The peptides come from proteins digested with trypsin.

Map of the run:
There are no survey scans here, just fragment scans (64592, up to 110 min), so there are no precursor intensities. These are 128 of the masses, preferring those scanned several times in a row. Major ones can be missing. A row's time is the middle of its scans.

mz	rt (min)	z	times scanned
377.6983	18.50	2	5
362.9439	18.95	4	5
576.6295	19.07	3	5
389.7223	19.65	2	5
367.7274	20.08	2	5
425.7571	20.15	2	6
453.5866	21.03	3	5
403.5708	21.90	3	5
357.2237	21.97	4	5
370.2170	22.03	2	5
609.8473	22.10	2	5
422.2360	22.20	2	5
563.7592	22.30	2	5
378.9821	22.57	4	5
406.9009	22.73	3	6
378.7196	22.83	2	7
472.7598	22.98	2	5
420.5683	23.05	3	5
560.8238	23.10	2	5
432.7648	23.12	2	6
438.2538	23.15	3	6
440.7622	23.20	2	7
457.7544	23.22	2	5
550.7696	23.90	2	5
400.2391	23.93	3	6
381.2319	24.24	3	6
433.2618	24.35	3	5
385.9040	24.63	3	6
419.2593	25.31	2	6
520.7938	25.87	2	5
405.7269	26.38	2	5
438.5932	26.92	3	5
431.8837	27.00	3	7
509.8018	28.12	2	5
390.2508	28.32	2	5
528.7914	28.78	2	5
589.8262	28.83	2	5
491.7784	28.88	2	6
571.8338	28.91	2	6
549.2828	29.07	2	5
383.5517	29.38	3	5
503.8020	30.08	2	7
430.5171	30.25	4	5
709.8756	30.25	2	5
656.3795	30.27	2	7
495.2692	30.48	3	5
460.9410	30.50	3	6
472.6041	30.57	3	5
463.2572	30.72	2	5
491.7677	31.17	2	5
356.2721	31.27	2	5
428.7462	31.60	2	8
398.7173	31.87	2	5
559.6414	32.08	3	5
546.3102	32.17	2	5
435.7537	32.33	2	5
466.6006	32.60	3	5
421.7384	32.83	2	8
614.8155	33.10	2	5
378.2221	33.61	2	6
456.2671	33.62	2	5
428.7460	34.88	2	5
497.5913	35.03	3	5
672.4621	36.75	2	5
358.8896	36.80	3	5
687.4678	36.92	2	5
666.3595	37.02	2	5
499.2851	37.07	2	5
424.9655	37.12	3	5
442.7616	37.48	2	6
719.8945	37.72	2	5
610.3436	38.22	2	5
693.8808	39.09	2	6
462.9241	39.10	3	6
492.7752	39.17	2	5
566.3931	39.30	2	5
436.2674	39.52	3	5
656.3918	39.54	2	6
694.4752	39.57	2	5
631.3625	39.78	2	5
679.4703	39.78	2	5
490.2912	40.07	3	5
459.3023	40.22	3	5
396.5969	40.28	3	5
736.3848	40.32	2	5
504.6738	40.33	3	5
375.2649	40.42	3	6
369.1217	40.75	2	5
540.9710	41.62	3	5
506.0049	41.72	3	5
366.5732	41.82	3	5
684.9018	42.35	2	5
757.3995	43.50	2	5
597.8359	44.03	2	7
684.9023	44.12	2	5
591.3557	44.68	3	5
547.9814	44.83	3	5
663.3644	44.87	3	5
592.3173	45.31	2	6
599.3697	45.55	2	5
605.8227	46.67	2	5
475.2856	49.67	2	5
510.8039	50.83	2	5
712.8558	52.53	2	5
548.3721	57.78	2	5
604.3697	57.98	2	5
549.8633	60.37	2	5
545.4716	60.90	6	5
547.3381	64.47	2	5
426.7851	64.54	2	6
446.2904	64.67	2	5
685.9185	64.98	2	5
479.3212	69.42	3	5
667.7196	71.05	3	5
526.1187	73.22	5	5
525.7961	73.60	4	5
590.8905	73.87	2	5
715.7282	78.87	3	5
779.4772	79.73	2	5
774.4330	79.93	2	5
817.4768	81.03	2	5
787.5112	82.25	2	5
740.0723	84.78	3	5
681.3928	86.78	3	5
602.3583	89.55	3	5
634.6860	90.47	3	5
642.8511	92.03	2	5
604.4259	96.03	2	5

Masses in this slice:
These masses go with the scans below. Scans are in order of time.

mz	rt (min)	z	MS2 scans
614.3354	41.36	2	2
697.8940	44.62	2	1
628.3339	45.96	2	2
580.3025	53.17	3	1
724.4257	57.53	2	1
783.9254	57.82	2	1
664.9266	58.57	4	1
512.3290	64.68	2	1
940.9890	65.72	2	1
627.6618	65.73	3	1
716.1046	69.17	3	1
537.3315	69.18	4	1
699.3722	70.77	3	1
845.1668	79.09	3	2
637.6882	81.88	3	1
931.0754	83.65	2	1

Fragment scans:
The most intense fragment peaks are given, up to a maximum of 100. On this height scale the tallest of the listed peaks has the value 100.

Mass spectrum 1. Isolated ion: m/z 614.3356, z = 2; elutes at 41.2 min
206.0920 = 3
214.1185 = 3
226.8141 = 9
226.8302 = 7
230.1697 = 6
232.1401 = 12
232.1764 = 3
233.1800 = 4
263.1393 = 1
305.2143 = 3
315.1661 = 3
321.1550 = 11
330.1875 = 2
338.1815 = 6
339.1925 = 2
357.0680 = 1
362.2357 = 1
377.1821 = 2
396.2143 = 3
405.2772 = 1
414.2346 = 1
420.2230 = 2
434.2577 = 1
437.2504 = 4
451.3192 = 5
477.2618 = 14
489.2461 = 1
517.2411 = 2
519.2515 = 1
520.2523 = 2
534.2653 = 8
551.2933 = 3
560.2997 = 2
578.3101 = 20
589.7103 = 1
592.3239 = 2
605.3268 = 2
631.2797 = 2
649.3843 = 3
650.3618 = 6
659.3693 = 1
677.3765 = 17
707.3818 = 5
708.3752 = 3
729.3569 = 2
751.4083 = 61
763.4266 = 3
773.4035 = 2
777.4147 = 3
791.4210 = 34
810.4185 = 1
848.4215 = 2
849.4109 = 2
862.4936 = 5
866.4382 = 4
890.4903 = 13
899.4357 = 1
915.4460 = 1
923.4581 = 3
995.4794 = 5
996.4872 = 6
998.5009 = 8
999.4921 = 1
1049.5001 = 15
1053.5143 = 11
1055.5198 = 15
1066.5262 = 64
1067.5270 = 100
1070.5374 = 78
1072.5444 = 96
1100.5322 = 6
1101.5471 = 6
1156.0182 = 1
Interpretation: [TMTpro]-GDTVNVYR
Estimated confidence: 99%
Marked peaks:
m/z 338.18: y2+ +YR
m/z 437.25: y3+ +V
m/z 551.29: y4+ +N
m/z 650.36: y5+ +V
m/z 751.41: y6+ +T
m/z 866.44: y7+ +D
m/z 362.24: b1+ +[TMTpro]-G
m/z 477.26: b2+ +D
m/z 578.31: b3+ +T
m/z 677.38: b4+ +V
m/z 791.42: b5+ +N
m/z 890.49: b6+ +V
m/z 321.16: y2-NH3+
m/z 420.22: y3-NH3+
m/z 534.27: y4-NH3+
m/z 848.42: y7-H2O+
m/z 849.41: y7-NH3+
m/z 560.30: b3-H2O+
m/z 659.37: b4-H2O+
m/z 773.40: b5-H2O+
m/z 649.38: a4+
m/z 763.43: a5+
m/z 862.49: a6+
m/z 605.33: p-H2O++
m/z 315.17: internal TVN
m/z 377.18: internal NVY
m/z 414.23: internal TVNV
m/z 305.21: tag ion

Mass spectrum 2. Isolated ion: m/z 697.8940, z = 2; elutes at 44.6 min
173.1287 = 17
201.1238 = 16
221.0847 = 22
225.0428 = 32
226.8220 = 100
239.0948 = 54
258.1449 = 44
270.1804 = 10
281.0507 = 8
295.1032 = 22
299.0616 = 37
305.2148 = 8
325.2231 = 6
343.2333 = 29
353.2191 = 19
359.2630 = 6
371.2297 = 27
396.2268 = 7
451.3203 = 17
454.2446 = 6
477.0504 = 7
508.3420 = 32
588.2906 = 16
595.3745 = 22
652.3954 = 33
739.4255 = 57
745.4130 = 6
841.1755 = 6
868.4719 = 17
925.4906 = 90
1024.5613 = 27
Interpretation: TVGLVGESGSGK[TMTpro]
Estimated confidence: 99%
Marked peaks:
m/z 451.32: y1+ +K[TMTpro]
m/z 508.34: y2+ +G
m/z 595.37: y3+ +S
m/z 652.40: y4+ +G
m/z 739.43: y5+ +S
m/z 868.47: y6+ +E
m/z 925.49: y7+ +G
m/z 1024.56: y8+ +V
m/z 201.12: b2+ +TV
m/z 258.14: b3+ +G
m/z 371.23: b4+ +L
m/z 454.24: y7-H2O++
m/z 353.22: b4-H2O+
m/z 173.13: a2+
m/z 343.23: a4+
m/z 270.18: internal VGL
m/z 305.21: tag ion

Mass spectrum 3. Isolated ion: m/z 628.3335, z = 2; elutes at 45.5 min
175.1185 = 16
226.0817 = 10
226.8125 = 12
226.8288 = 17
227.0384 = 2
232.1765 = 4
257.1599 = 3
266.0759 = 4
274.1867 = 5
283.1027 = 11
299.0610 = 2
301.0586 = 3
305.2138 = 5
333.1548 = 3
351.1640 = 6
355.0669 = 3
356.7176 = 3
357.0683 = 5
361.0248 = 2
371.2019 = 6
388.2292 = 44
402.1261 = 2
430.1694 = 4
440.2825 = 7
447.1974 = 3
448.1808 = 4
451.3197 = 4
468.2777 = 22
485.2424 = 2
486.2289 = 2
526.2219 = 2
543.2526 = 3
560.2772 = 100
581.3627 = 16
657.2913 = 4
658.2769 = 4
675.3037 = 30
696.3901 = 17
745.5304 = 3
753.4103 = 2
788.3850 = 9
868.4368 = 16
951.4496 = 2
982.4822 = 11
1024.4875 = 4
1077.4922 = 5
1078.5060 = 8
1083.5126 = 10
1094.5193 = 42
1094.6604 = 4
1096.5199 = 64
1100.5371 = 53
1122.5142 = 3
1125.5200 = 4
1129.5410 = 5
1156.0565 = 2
Interpretation: [TMTpro]-YLN[Deamidated]GDNVR
Estimated confidence: 99%
Marked peaks:
m/z 175.12: y1+ +R
m/z 274.19: y2+ +V
m/z 388.23: y3+ +N
m/z 560.28: y5+ +GD
m/z 675.30: y6+ +N[Deamidated]
m/z 788.39: y7+ +L
m/z 468.28: b1+ +[TMTpro]-Y
m/z 581.36: b2+ +L
m/z 696.39: b3+ +N[Deamidated]
m/z 753.41: b4+ +G
m/z 868.44: b5+ +D
m/z 982.48: b6+ +N
m/z 257.16: y2-NH3+
m/z 371.20: y3-NH3+
m/z 485.24: y4-H2O+
m/z 486.23: y4-NH3+
m/z 543.25: y5-NH3+
m/z 657.29: y6-H2O+
m/z 658.28: y6-NH3+
m/z 440.28: a1+
m/z 402.13: internal N[Deamidated]GDN
m/z 305.21: tag ion

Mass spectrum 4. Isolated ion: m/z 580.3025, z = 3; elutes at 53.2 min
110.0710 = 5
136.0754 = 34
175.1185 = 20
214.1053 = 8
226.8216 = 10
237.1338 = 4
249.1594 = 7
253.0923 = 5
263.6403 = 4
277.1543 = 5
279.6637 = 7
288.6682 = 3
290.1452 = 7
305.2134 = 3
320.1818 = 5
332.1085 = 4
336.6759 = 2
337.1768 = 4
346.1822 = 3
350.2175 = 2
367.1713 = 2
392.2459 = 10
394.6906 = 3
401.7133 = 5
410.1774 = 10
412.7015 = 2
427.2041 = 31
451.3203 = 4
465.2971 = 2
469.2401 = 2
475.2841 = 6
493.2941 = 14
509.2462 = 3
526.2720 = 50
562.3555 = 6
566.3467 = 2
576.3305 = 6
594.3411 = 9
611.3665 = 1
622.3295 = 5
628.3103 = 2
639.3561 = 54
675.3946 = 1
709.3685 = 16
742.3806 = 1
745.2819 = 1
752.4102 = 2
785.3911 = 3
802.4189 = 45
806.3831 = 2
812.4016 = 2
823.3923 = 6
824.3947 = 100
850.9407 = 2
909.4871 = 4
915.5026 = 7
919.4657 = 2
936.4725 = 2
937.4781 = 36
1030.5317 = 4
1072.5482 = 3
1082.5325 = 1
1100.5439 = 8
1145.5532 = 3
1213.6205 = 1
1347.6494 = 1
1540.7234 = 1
Interpretation: [TMTpro]-STTDDLYLVHDR
Estimated confidence: 99%
Marked peaks:
m/z 175.12: y1+ +R
m/z 290.15: y2+ +D
m/z 427.20: y3+ +H
m/z 214.11: y3++
m/z 526.27: y4+ +V
m/z 263.64: y4++
m/z 639.36: y5+ +L
m/z 320.18: y5++
m/z 802.42: y6+ +Y
m/z 401.71: y6++
m/z 915.50: y7+ +L
m/z 1030.53: y8+ +D
m/z 1145.55: y9+ +D
m/z 1347.65: y11+ +TT
m/z 392.25: b1+ +[TMTpro]-S
m/z 493.29: b2+ +T
m/z 594.34: b3+ +T
m/z 709.37: b4+ +D
m/z 824.39: b5+ +D
m/z 937.48: b6+ +L
m/z 1100.54: b7+ +Y
m/z 1213.62: b8+ +L
m/z 410.18: y3-NH3+
m/z 509.25: y4-NH3+
m/z 622.33: y5-NH3+
m/z 785.39: y6-NH3+
m/z 475.28: b2-H2O+
m/z 576.33: b3-H2O+
m/z 806.38: b5-H2O+
m/z 919.47: b6-H2O+
m/z 1082.53: b7-H2O+
m/z 465.30: a2+
m/z 566.35: a3+
m/z 909.49: a6+
m/z 1072.55: a7+
m/z 237.13: internal VH
m/z 249.16: internal LY-CO
m/z 253.09: internal HD
m/z 277.15: internal LY
m/z 332.11: internal TDD
m/z 350.22: internal LVH
m/z 110.07: imm. H
m/z 136.08: imm. Y
m/z 305.21: tag ion

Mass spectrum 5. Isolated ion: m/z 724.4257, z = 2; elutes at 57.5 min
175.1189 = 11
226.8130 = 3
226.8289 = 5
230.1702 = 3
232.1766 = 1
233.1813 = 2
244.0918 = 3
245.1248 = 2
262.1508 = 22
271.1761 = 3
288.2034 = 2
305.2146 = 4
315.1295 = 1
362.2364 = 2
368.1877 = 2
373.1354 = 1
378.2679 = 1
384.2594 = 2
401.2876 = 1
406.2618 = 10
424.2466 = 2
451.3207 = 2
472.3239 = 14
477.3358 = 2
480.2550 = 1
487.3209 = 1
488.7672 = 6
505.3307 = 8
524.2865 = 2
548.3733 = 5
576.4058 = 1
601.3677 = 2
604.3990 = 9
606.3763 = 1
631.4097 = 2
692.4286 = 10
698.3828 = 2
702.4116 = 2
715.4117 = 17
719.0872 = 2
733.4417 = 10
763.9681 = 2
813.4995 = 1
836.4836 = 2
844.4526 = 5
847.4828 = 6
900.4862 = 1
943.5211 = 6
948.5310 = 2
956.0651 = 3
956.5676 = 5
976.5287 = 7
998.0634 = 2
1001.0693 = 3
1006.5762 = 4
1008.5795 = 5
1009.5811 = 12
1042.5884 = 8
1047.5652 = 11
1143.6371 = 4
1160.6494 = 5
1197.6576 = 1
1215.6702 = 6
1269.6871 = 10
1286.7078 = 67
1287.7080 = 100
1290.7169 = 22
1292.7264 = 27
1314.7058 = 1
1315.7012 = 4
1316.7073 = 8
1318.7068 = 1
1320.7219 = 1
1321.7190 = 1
Interpretation: [TMTpro]-TVVENEALIR
Estimated confidence: 99%
Marked peaks:
m/z 175.12: y1+ +R
m/z 288.20: y2+ +I
m/z 401.29: y3+ +L
m/z 472.32: y4+ +A
m/z 601.37: y5+ +E
m/z 715.41: y6+ +N
m/z 844.45: y7+ +E
m/z 943.52: y8+ +V
m/z 1042.59: y9+ +V
m/z 406.26: b1+ +[TMTpro]-T
m/z 505.33: b2+ +V
m/z 604.40: b3+ +V
m/z 733.44: b4+ +E
m/z 847.48: b5+ +N
m/z 976.53: b6+ +E
m/z 1047.57: b7+ +A
m/z 1160.65: b8+ +L
m/z 271.18: y2-NH3+
m/z 384.26: y3-NH3+
m/z 698.38: y6-NH3+
m/z 487.32: b2-H2O+
m/z 378.27: a1+
m/z 477.34: a2+
m/z 576.41: a3+
m/z 948.53: a6+
m/z 315.13: internal NEA
m/z 373.14: internal ENE
m/z 305.21: tag ion

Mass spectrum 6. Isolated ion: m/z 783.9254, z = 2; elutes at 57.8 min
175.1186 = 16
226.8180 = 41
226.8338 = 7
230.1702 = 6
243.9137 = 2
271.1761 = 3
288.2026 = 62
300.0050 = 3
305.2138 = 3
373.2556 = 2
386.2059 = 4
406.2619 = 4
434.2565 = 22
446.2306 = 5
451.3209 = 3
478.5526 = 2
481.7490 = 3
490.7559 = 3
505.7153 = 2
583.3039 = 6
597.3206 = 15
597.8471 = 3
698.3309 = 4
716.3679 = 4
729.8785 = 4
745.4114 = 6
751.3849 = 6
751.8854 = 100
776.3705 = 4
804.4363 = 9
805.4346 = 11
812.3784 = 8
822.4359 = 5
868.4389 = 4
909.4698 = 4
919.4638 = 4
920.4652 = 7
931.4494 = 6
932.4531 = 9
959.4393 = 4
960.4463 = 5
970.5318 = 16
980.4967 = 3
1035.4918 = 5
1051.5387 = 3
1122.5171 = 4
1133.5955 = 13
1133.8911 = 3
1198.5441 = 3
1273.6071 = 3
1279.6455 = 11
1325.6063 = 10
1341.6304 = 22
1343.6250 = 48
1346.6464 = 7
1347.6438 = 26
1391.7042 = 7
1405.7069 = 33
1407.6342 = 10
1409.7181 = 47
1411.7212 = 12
Interpretation: [TMTpro]-EYPQSAAIDLR
Estimated confidence: 99%
Marked peaks:
m/z 175.12: y1+ +R
m/z 288.20: y2+ +L
m/z 970.53: y9+
m/z 1133.60: y10+ +Y
m/z 434.26: b1+ +[TMTpro]-E
m/z 597.32: b2+ +Y
m/z 822.44: b4+ +PQ
m/z 909.47: b5+ +S
m/z 980.50: b6+ +A
m/z 1051.54: b7+ +A
m/z 1279.65: b9+ +ID
m/z 271.18: y2-NH3+
m/z 386.21: y3-NH3+
m/z 406.26: a1+
m/z 305.21: tag ion

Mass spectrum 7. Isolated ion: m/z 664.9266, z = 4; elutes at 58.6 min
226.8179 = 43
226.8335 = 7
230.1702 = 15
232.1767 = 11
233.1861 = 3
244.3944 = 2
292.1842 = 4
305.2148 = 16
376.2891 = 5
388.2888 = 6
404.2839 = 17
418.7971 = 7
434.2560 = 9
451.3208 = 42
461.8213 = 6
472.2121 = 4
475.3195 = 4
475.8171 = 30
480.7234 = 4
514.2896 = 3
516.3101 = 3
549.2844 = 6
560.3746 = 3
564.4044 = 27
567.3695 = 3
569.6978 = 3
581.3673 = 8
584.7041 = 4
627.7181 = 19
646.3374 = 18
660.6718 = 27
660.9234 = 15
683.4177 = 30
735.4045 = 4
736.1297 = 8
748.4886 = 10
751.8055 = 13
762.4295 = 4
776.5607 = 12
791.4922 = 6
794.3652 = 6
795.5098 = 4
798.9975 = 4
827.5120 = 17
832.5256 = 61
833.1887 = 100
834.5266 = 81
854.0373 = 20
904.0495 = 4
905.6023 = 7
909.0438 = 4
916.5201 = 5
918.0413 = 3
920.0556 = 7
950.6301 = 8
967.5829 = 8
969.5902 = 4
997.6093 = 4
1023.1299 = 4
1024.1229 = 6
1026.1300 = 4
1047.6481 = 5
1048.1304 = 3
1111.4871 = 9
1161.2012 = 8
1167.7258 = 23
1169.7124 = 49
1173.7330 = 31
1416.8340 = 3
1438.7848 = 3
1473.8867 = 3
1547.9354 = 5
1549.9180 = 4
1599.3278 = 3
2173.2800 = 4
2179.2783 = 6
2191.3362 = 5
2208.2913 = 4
Interpretation: [TMTpro]-VK[TMTpro]NPNTGK[TMTpro]EIVIK[TMTpro]
Estimated confidence: 99%
Marked peaks:
m/z 451.32: y1+ +K[TMTpro]
m/z 564.40: y2+ +I
m/z 776.56: y4+ +IV
m/z 905.60: y5+ +E
m/z 748.49: y8++ +TGK[TMTpro]
m/z 854.04: y10++ +PN
m/z 569.70: y10+++
m/z 751.81: y12+++ +K[TMTpro]N
m/z 404.28: b1+ +[TMTpro]-V
m/z 418.80: b2++ +K[TMTpro]
m/z 950.63: b3+ +N
m/z 475.82: b3++
m/z 581.37: b5++ +PN
m/z 584.70: b8+++ +TGK[TMTpro]
m/z 627.72: b9+++ +E
m/z 997.61: b10++ +I
m/z 736.13: b12+++ +VI
m/z 376.29: a1+
m/z 660.67: p-NH3++++
m/z 305.21: tag ion
m/z 660.92: p-NH3++++ isotope

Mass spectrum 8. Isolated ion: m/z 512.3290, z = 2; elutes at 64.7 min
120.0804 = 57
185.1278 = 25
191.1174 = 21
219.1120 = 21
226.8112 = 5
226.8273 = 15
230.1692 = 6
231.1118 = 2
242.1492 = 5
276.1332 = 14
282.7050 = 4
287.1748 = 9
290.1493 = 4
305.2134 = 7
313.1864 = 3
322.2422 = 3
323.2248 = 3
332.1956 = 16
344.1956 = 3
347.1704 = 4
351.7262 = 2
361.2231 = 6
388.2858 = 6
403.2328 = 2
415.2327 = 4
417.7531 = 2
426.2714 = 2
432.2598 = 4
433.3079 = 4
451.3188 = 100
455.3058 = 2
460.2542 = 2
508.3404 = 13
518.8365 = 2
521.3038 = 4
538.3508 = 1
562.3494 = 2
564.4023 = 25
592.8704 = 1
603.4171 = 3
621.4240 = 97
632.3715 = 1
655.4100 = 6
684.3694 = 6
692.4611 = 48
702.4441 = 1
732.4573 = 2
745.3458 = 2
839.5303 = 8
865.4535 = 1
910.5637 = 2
Interpretation: LAFAGLK[TMTpro]
Estimated confidence: 85%
Other possibilities: LAFAGIK[TMTpro] (confidence 15%)
Marked peaks under the best match:
m/z 451.32: y1+ +K[TMTpro]
m/z 564.40: y2+ +L
m/z 621.42: y3+ +G
m/z 692.46: y4+ +A
m/z 839.53: y5+ +F
m/z 910.56: y6+ +A
m/z 185.13: b2+ +LA
m/z 332.20: b3+ +F
m/z 403.23: b4+ +A
m/z 460.25: b5+ +G
m/z 433.31: y1-H2O+
m/z 603.42: y3-H2O+
m/z 432.26: a5+
m/z 191.12: internal AF-CO
m/z 219.11: internal AF
m/z 242.15: internal AGL
m/z 276.13: internal FAG
m/z 290.15: internal AFA
m/z 347.17: internal AFAG
m/z 120.08: imm. F
m/z 305.21: tag ion

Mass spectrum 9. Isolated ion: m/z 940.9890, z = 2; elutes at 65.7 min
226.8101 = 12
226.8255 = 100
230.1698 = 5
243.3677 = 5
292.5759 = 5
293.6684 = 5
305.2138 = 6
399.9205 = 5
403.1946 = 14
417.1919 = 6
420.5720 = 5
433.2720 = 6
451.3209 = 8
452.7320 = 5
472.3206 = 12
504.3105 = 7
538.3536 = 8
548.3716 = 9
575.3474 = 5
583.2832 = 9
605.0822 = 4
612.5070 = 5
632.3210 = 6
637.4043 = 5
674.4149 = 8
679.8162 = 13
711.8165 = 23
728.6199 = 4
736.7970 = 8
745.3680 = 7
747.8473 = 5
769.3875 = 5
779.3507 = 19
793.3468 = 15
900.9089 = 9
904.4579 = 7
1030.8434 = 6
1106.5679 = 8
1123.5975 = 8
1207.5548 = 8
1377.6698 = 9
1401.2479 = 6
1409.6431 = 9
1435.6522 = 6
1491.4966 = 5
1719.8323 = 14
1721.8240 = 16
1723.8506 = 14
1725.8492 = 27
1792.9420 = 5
Interpretation: [TMTpro]-GAAAVSTDEMGDIIAR
Estimated confidence: 90%
Marked peaks:
m/z 472.32: y4+
m/z 904.46: y8+
m/z 452.73: y8++
m/z 1207.55: y11+ +STD
m/z 1377.67: y13+ +AV
m/z 433.27: b2+ +[TMTpro]-GA
m/z 504.31: b3+ +A
m/z 575.35: b4+ +A
m/z 674.41: b5+ +V
m/z 1106.57: b9+
m/z 1409.64: b12+ +MGD
m/z 305.21: tag ion

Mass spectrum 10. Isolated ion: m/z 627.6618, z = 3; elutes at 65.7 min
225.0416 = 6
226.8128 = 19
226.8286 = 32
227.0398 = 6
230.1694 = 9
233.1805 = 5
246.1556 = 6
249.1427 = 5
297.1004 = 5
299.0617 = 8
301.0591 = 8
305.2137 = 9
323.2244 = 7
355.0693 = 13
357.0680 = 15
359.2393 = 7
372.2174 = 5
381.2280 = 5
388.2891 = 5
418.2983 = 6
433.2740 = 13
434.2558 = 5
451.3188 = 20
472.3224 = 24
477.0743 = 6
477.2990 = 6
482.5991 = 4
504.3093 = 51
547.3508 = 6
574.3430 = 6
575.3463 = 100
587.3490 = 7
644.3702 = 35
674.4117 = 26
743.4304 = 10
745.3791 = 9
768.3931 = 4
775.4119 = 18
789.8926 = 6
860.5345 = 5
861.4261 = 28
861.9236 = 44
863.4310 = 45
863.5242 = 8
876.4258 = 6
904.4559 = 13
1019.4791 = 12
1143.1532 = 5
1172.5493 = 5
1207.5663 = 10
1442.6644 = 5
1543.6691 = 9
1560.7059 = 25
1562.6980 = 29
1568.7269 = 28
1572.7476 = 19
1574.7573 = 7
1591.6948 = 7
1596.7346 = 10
Same neutral mass as scan 9, in a different charge state and at about the same time. Recurring here: that scan's b2+, b3+, b4+, b5+, y4+, y8+ and y11+.
Interpretation: [TMTpro]-GAAAVSTDEMGDIIAR
Estimated confidence: 99%
Marked peaks:
m/z 246.16: y2+ +AR
m/z 359.24: y3+ +I
m/z 472.32: y4+ +I
m/z 587.35: y5+ +D
m/z 644.37: y6+ +G
m/z 775.41: y7+ +M
m/z 904.46: y8+ +E
m/z 1019.48: y9+ +D
m/z 1207.57: y11+ +ST
m/z 433.27: b2+ +[TMTpro]-GA
m/z 504.31: b3+ +A
m/z 575.35: b4+ +A
m/z 674.41: b5+ +V
m/z 743.43: b6-H2O+
m/z 547.35: a4+
m/z 305.21: tag ion

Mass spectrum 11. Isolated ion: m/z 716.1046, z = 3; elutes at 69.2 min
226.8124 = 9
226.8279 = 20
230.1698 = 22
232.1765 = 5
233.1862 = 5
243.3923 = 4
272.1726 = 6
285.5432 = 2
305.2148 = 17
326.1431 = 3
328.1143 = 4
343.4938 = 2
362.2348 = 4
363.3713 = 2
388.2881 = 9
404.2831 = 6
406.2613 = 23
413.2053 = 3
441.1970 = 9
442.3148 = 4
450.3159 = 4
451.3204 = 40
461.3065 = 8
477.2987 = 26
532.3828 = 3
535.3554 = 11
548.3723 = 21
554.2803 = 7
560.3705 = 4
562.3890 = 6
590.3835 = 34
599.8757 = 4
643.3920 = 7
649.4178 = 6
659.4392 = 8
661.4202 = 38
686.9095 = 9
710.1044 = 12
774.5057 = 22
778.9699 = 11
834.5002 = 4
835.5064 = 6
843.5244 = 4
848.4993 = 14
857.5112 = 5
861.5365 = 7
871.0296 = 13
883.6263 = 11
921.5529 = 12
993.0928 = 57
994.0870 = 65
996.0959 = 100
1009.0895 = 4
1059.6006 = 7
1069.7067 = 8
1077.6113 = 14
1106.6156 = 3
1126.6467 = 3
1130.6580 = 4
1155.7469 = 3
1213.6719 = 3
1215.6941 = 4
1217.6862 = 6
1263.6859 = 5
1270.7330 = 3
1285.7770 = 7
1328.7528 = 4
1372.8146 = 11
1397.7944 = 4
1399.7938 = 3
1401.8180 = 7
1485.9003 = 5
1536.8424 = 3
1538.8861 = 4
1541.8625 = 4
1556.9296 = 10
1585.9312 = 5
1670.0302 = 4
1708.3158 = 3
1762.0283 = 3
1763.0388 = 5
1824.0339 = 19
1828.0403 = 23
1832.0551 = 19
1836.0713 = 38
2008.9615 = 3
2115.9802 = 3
Interpretation: [TMTpro]-TAIALSSEWK[TMTpro]K[TMTpro]
Estimated confidence: 99%
Marked peaks:
m/z 451.32: y1+ +K[TMTpro]
m/z 883.63: y2+ +K[TMTpro]
m/z 442.31: y2++
m/z 1069.71: y3+ +W
m/z 535.36: y3++
m/z 599.88: y4++ +E
m/z 1285.78: y5+ +S
m/z 643.39: y5++
m/z 1372.81: y6+ +S
m/z 686.91: y6++
m/z 1485.90: y7+ +L
m/z 1556.93: y8+ +A
m/z 778.97: y8++
m/z 835.51: y9++ +I
m/z 871.03: y10++ +A
m/z 406.26: b1+ +[TMTpro]-T
m/z 477.30: b2+ +A
m/z 590.38: b3+ +I
m/z 661.42: b4+ +A
m/z 774.51: b5+ +L
m/z 861.54: b6+ +S
m/z 1077.61: b8+ +SE
m/z 1263.69: b9+ +W
m/z 848.50: b10++ +K[TMTpro]
m/z 843.52: b6-H2O+
m/z 1059.60: b8-H2O+
m/z 562.39: a3+
m/z 710.10: p-H2O+++
m/z 305.21: tag ion

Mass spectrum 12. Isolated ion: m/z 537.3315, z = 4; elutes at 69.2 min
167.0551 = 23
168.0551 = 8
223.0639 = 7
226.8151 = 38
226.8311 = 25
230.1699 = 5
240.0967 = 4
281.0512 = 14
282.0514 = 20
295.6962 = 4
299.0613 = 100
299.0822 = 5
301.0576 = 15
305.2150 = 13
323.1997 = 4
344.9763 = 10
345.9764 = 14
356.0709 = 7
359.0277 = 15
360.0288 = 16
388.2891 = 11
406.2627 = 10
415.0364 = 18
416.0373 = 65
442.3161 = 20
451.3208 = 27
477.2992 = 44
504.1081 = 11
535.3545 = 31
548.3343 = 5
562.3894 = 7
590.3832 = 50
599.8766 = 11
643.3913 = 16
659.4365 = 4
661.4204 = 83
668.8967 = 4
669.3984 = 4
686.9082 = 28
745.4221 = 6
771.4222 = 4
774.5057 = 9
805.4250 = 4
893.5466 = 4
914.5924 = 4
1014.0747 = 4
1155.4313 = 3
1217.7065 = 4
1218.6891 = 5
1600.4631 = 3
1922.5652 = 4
The same neutral mass as scan 11, in a different charge state and at about the same time. Shared peaks include that scan's b4+, b5+, y1+, y2++, y3++, y4++, y5++ and y6++.
Interpretation: [TMTpro]-TAIALSSEWK[TMTpro]K[TMTpro]
Estimated confidence: 99%
Marked peaks:
m/z 451.32: y1+ +K[TMTpro]
m/z 442.32: y2++ +K[TMTpro]
m/z 535.35: y3++ +W
m/z 599.88: y4++ +E
m/z 643.39: y5++ +S
m/z 686.91: y6++ +S
m/z 406.26: b1+ +[TMTpro]-T
m/z 477.30: b2+ +A
m/z 590.38: b3+ +I
m/z 661.42: b4+ +A
m/z 774.51: b5+ +L
m/z 562.39: a3+
m/z 305.22: tag ion

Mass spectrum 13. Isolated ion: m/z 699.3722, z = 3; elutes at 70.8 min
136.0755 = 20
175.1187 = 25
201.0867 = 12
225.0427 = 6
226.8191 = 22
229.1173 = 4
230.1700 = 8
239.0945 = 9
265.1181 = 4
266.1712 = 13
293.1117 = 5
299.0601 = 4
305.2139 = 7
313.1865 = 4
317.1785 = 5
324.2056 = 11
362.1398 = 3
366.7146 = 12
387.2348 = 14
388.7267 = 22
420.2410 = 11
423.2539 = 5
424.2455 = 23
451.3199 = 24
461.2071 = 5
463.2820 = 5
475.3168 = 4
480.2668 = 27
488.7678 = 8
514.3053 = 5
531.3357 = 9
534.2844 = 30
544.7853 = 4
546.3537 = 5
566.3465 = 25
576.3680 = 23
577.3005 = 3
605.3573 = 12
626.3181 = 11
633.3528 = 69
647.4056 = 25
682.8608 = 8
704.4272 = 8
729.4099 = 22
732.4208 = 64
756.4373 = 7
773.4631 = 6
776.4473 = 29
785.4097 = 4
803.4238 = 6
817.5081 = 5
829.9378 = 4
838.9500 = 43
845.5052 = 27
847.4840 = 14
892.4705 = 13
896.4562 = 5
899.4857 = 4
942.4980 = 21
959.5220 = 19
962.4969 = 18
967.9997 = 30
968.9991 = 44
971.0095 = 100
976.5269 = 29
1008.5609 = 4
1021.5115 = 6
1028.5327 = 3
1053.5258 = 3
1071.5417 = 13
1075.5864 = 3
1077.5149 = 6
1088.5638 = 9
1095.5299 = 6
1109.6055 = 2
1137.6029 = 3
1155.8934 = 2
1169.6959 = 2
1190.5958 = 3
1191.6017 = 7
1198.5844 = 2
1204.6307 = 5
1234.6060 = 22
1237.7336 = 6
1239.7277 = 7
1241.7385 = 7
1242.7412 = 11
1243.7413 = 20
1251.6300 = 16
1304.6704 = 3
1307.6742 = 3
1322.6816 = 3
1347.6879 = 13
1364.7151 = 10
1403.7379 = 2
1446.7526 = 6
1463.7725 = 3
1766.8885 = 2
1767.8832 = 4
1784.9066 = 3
Interpretation: [TMTpro]-SALAEAEVEYYDK[TMTpro]
Estimated confidence: 99%
Marked peaks:
m/z 451.32: y1+ +K[TMTpro]
m/z 566.35: y2+ +D
m/z 729.41: y3+ +Y
m/z 892.47: y4+ +Y
m/z 1021.51: y5+ +E
m/z 463.28: b2+ +[TMTpro]-SA
m/z 576.37: b3+ +L
m/z 647.41: b4+ +A
m/z 776.45: b5+ +E
m/z 847.48: b6+ +A
m/z 976.53: b7+ +E
m/z 1075.59: b8+ +V
m/z 1204.63: b9+ +E
m/z 136.08: imm. Y
m/z 305.21: tag ion
Probable co-eluting peptide: [TMTpro]-DNVVIYEGELESLRR/3 at m/z 699.38, with y1+ 175.12, y4+ 531.34, b2+ 534.28, b3+ 633.35, b4+ 732.42, y6+ 773.46, b5+ 845.51, y8+ 959.52, y9+ 1088.56, b7+ 1137.60, y10+ 1251.63, y11+ 1364.72

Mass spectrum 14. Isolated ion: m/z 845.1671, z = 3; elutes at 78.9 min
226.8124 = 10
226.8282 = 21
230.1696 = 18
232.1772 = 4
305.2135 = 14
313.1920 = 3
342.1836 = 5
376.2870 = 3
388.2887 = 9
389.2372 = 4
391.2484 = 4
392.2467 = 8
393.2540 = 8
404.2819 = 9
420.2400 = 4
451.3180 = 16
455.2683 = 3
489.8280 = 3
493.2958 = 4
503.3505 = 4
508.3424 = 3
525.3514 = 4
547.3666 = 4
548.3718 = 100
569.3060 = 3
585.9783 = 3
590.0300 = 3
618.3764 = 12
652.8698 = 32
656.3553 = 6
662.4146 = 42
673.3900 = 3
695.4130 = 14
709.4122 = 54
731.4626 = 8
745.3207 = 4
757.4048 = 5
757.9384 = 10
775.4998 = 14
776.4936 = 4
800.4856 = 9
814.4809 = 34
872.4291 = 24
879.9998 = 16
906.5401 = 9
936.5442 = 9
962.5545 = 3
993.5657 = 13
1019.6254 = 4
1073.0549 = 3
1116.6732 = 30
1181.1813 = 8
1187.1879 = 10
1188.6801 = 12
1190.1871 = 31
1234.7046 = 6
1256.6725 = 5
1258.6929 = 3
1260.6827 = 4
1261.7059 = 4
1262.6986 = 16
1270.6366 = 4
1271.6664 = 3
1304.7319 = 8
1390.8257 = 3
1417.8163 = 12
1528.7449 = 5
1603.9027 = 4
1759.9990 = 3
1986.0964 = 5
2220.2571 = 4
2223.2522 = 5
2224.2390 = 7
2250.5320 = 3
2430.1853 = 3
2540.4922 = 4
Interpretation: [TMTpro]-STYTDK[TMTpro]LPLMINPK[TMTpro]
Estimated confidence: 99%
Marked peaks:
m/z 451.32: y1+ +K[TMTpro]
m/z 548.37: y2+ +P
m/z 662.41: y3+ +N
m/z 775.50: y4+ +I
m/z 906.54: y5+ +M
m/z 1019.63: y6+ +L
m/z 1116.67: y7+ +P
m/z 392.25: b1+ +[TMTpro]-S
m/z 493.30: b2+ +T
m/z 656.36: b3+ +Y
m/z 757.40: b4+ +T
m/z 872.43: b5+ +D
m/z 1304.73: b6+ +K[TMTpro]
m/z 652.87: b6++
m/z 1417.82: b7+ +L
m/z 709.41: b7++
m/z 757.94: b8++ +P
m/z 814.48: b9++ +L
m/z 880.00: b10++ +M
m/z 936.54: b11++ +I
m/z 993.57: b12++ +N
m/z 342.18: internal PLM
m/z 455.27: internal LPLM
m/z 305.21: tag ion

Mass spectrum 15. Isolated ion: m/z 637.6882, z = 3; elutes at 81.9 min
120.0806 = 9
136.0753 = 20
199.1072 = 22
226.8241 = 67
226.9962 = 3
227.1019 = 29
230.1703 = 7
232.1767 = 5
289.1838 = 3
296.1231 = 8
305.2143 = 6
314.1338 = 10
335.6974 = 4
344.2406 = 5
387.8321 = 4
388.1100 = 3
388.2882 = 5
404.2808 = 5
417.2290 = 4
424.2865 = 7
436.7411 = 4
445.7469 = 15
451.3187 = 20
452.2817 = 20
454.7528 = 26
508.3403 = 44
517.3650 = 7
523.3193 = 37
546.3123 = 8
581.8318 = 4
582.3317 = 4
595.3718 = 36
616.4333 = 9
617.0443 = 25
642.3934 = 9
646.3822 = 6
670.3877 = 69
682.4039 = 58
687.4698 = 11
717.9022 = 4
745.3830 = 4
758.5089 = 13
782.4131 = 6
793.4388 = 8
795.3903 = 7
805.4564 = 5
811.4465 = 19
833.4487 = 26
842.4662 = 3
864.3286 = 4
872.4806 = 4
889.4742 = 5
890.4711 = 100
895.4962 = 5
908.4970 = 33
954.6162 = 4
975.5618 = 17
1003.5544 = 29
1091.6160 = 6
Interpretation: [TMTpro]-FAFYGLPESSGK[TMTpro]
Estimated confidence: 99%
Marked peaks:
m/z 451.32: y1+ +K[TMTpro]
m/z 508.34: y2+ +G
m/z 595.37: y3+ +S
m/z 682.40: y4+ +S
m/z 811.45: y5+ +E
m/z 908.50: y6+ +P
m/z 454.75: y6++
m/z 452.28: b1+ +[TMTpro]-F
m/z 523.32: b2+ +A
m/z 670.39: b3+ +F
m/z 833.45: b4+ +Y
m/z 890.47: b5+ +G
m/z 1003.55: b6+ +L
m/z 289.18: y3-H2O++
m/z 793.44: y5-H2O+
m/z 445.75: y6-H2O++
m/z 424.29: a1+
m/z 642.39: a3+
m/z 805.46: a4+
m/z 975.56: a6+
m/z 199.11: internal PE-CO
m/z 227.10: internal PE
m/z 296.12: internal PES-H2O
m/z 314.13: internal PES
m/z 120.08: imm. F
m/z 136.08: imm. Y
m/z 305.21: tag ion

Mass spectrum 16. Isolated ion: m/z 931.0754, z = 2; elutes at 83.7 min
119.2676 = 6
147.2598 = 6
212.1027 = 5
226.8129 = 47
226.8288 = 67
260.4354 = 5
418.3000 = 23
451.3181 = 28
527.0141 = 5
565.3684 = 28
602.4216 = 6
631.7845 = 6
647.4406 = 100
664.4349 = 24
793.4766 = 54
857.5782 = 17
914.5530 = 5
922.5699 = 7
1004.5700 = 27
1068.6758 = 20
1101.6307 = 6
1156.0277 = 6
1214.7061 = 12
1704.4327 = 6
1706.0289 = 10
Interpretation: [TMTpro]-LFVEPNPIPVK[TMTpro]
Estimated confidence: 99%
Marked peaks:
m/z 451.32: y1+ +K[TMTpro]
m/z 647.44: y3+ +PV
m/z 857.58: y5+ +PI
m/z 1068.68: y7+ +PN
m/z 418.30: b1+ +[TMTpro]-L
m/z 565.37: b2+ +F
m/z 664.43: b3+ +V
m/z 793.48: b4+ +E
m/z 1004.57: b6+ +PN
m/z 1101.63: b7+ +P
m/z 1214.71: b8+ +I
m/z 922.57: p-NH3++
m/z 212.10: internal PN

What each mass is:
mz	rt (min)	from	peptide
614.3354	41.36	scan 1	[TMTpro]-GDTVNVYR
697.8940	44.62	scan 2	TVGLVGESGSGK[TMTpro]
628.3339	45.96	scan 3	[TMTpro]-YLN[Deamidated]GDNVR
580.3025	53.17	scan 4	[TMTpro]-STTDDLYLVHDR
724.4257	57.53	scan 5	[TMTpro]-TVVENEALIR
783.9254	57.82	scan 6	[TMTpro]-EYPQSAAIDLR
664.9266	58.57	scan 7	[TMTpro]-VK[TMTpro]NPNTGK[TMTpro]EIVIK[TMTpro]
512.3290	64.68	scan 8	LAFAGLK[TMTpro]
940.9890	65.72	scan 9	[TMTpro]-GAAAVSTDEMGDIIAR
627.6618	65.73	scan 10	[TMTpro]-GAAAVSTDEMGDIIAR
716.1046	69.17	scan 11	[TMTpro]-TAIALSSEWK[TMTpro]K[TMTpro]
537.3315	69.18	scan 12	[TMTpro]-TAIALSSEWK[TMTpro]K[TMTpro]
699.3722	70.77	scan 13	[TMTpro]-SALAEAEVEYYDK[TMTpro]
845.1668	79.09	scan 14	[TMTpro]-STYTDK[TMTpro]LPLMINPK[TMTpro]
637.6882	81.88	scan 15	[TMTpro]-FAFYGLPESSGK[TMTpro]
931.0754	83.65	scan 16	[TMTpro]-LFVEPNPIPVK[TMTpro]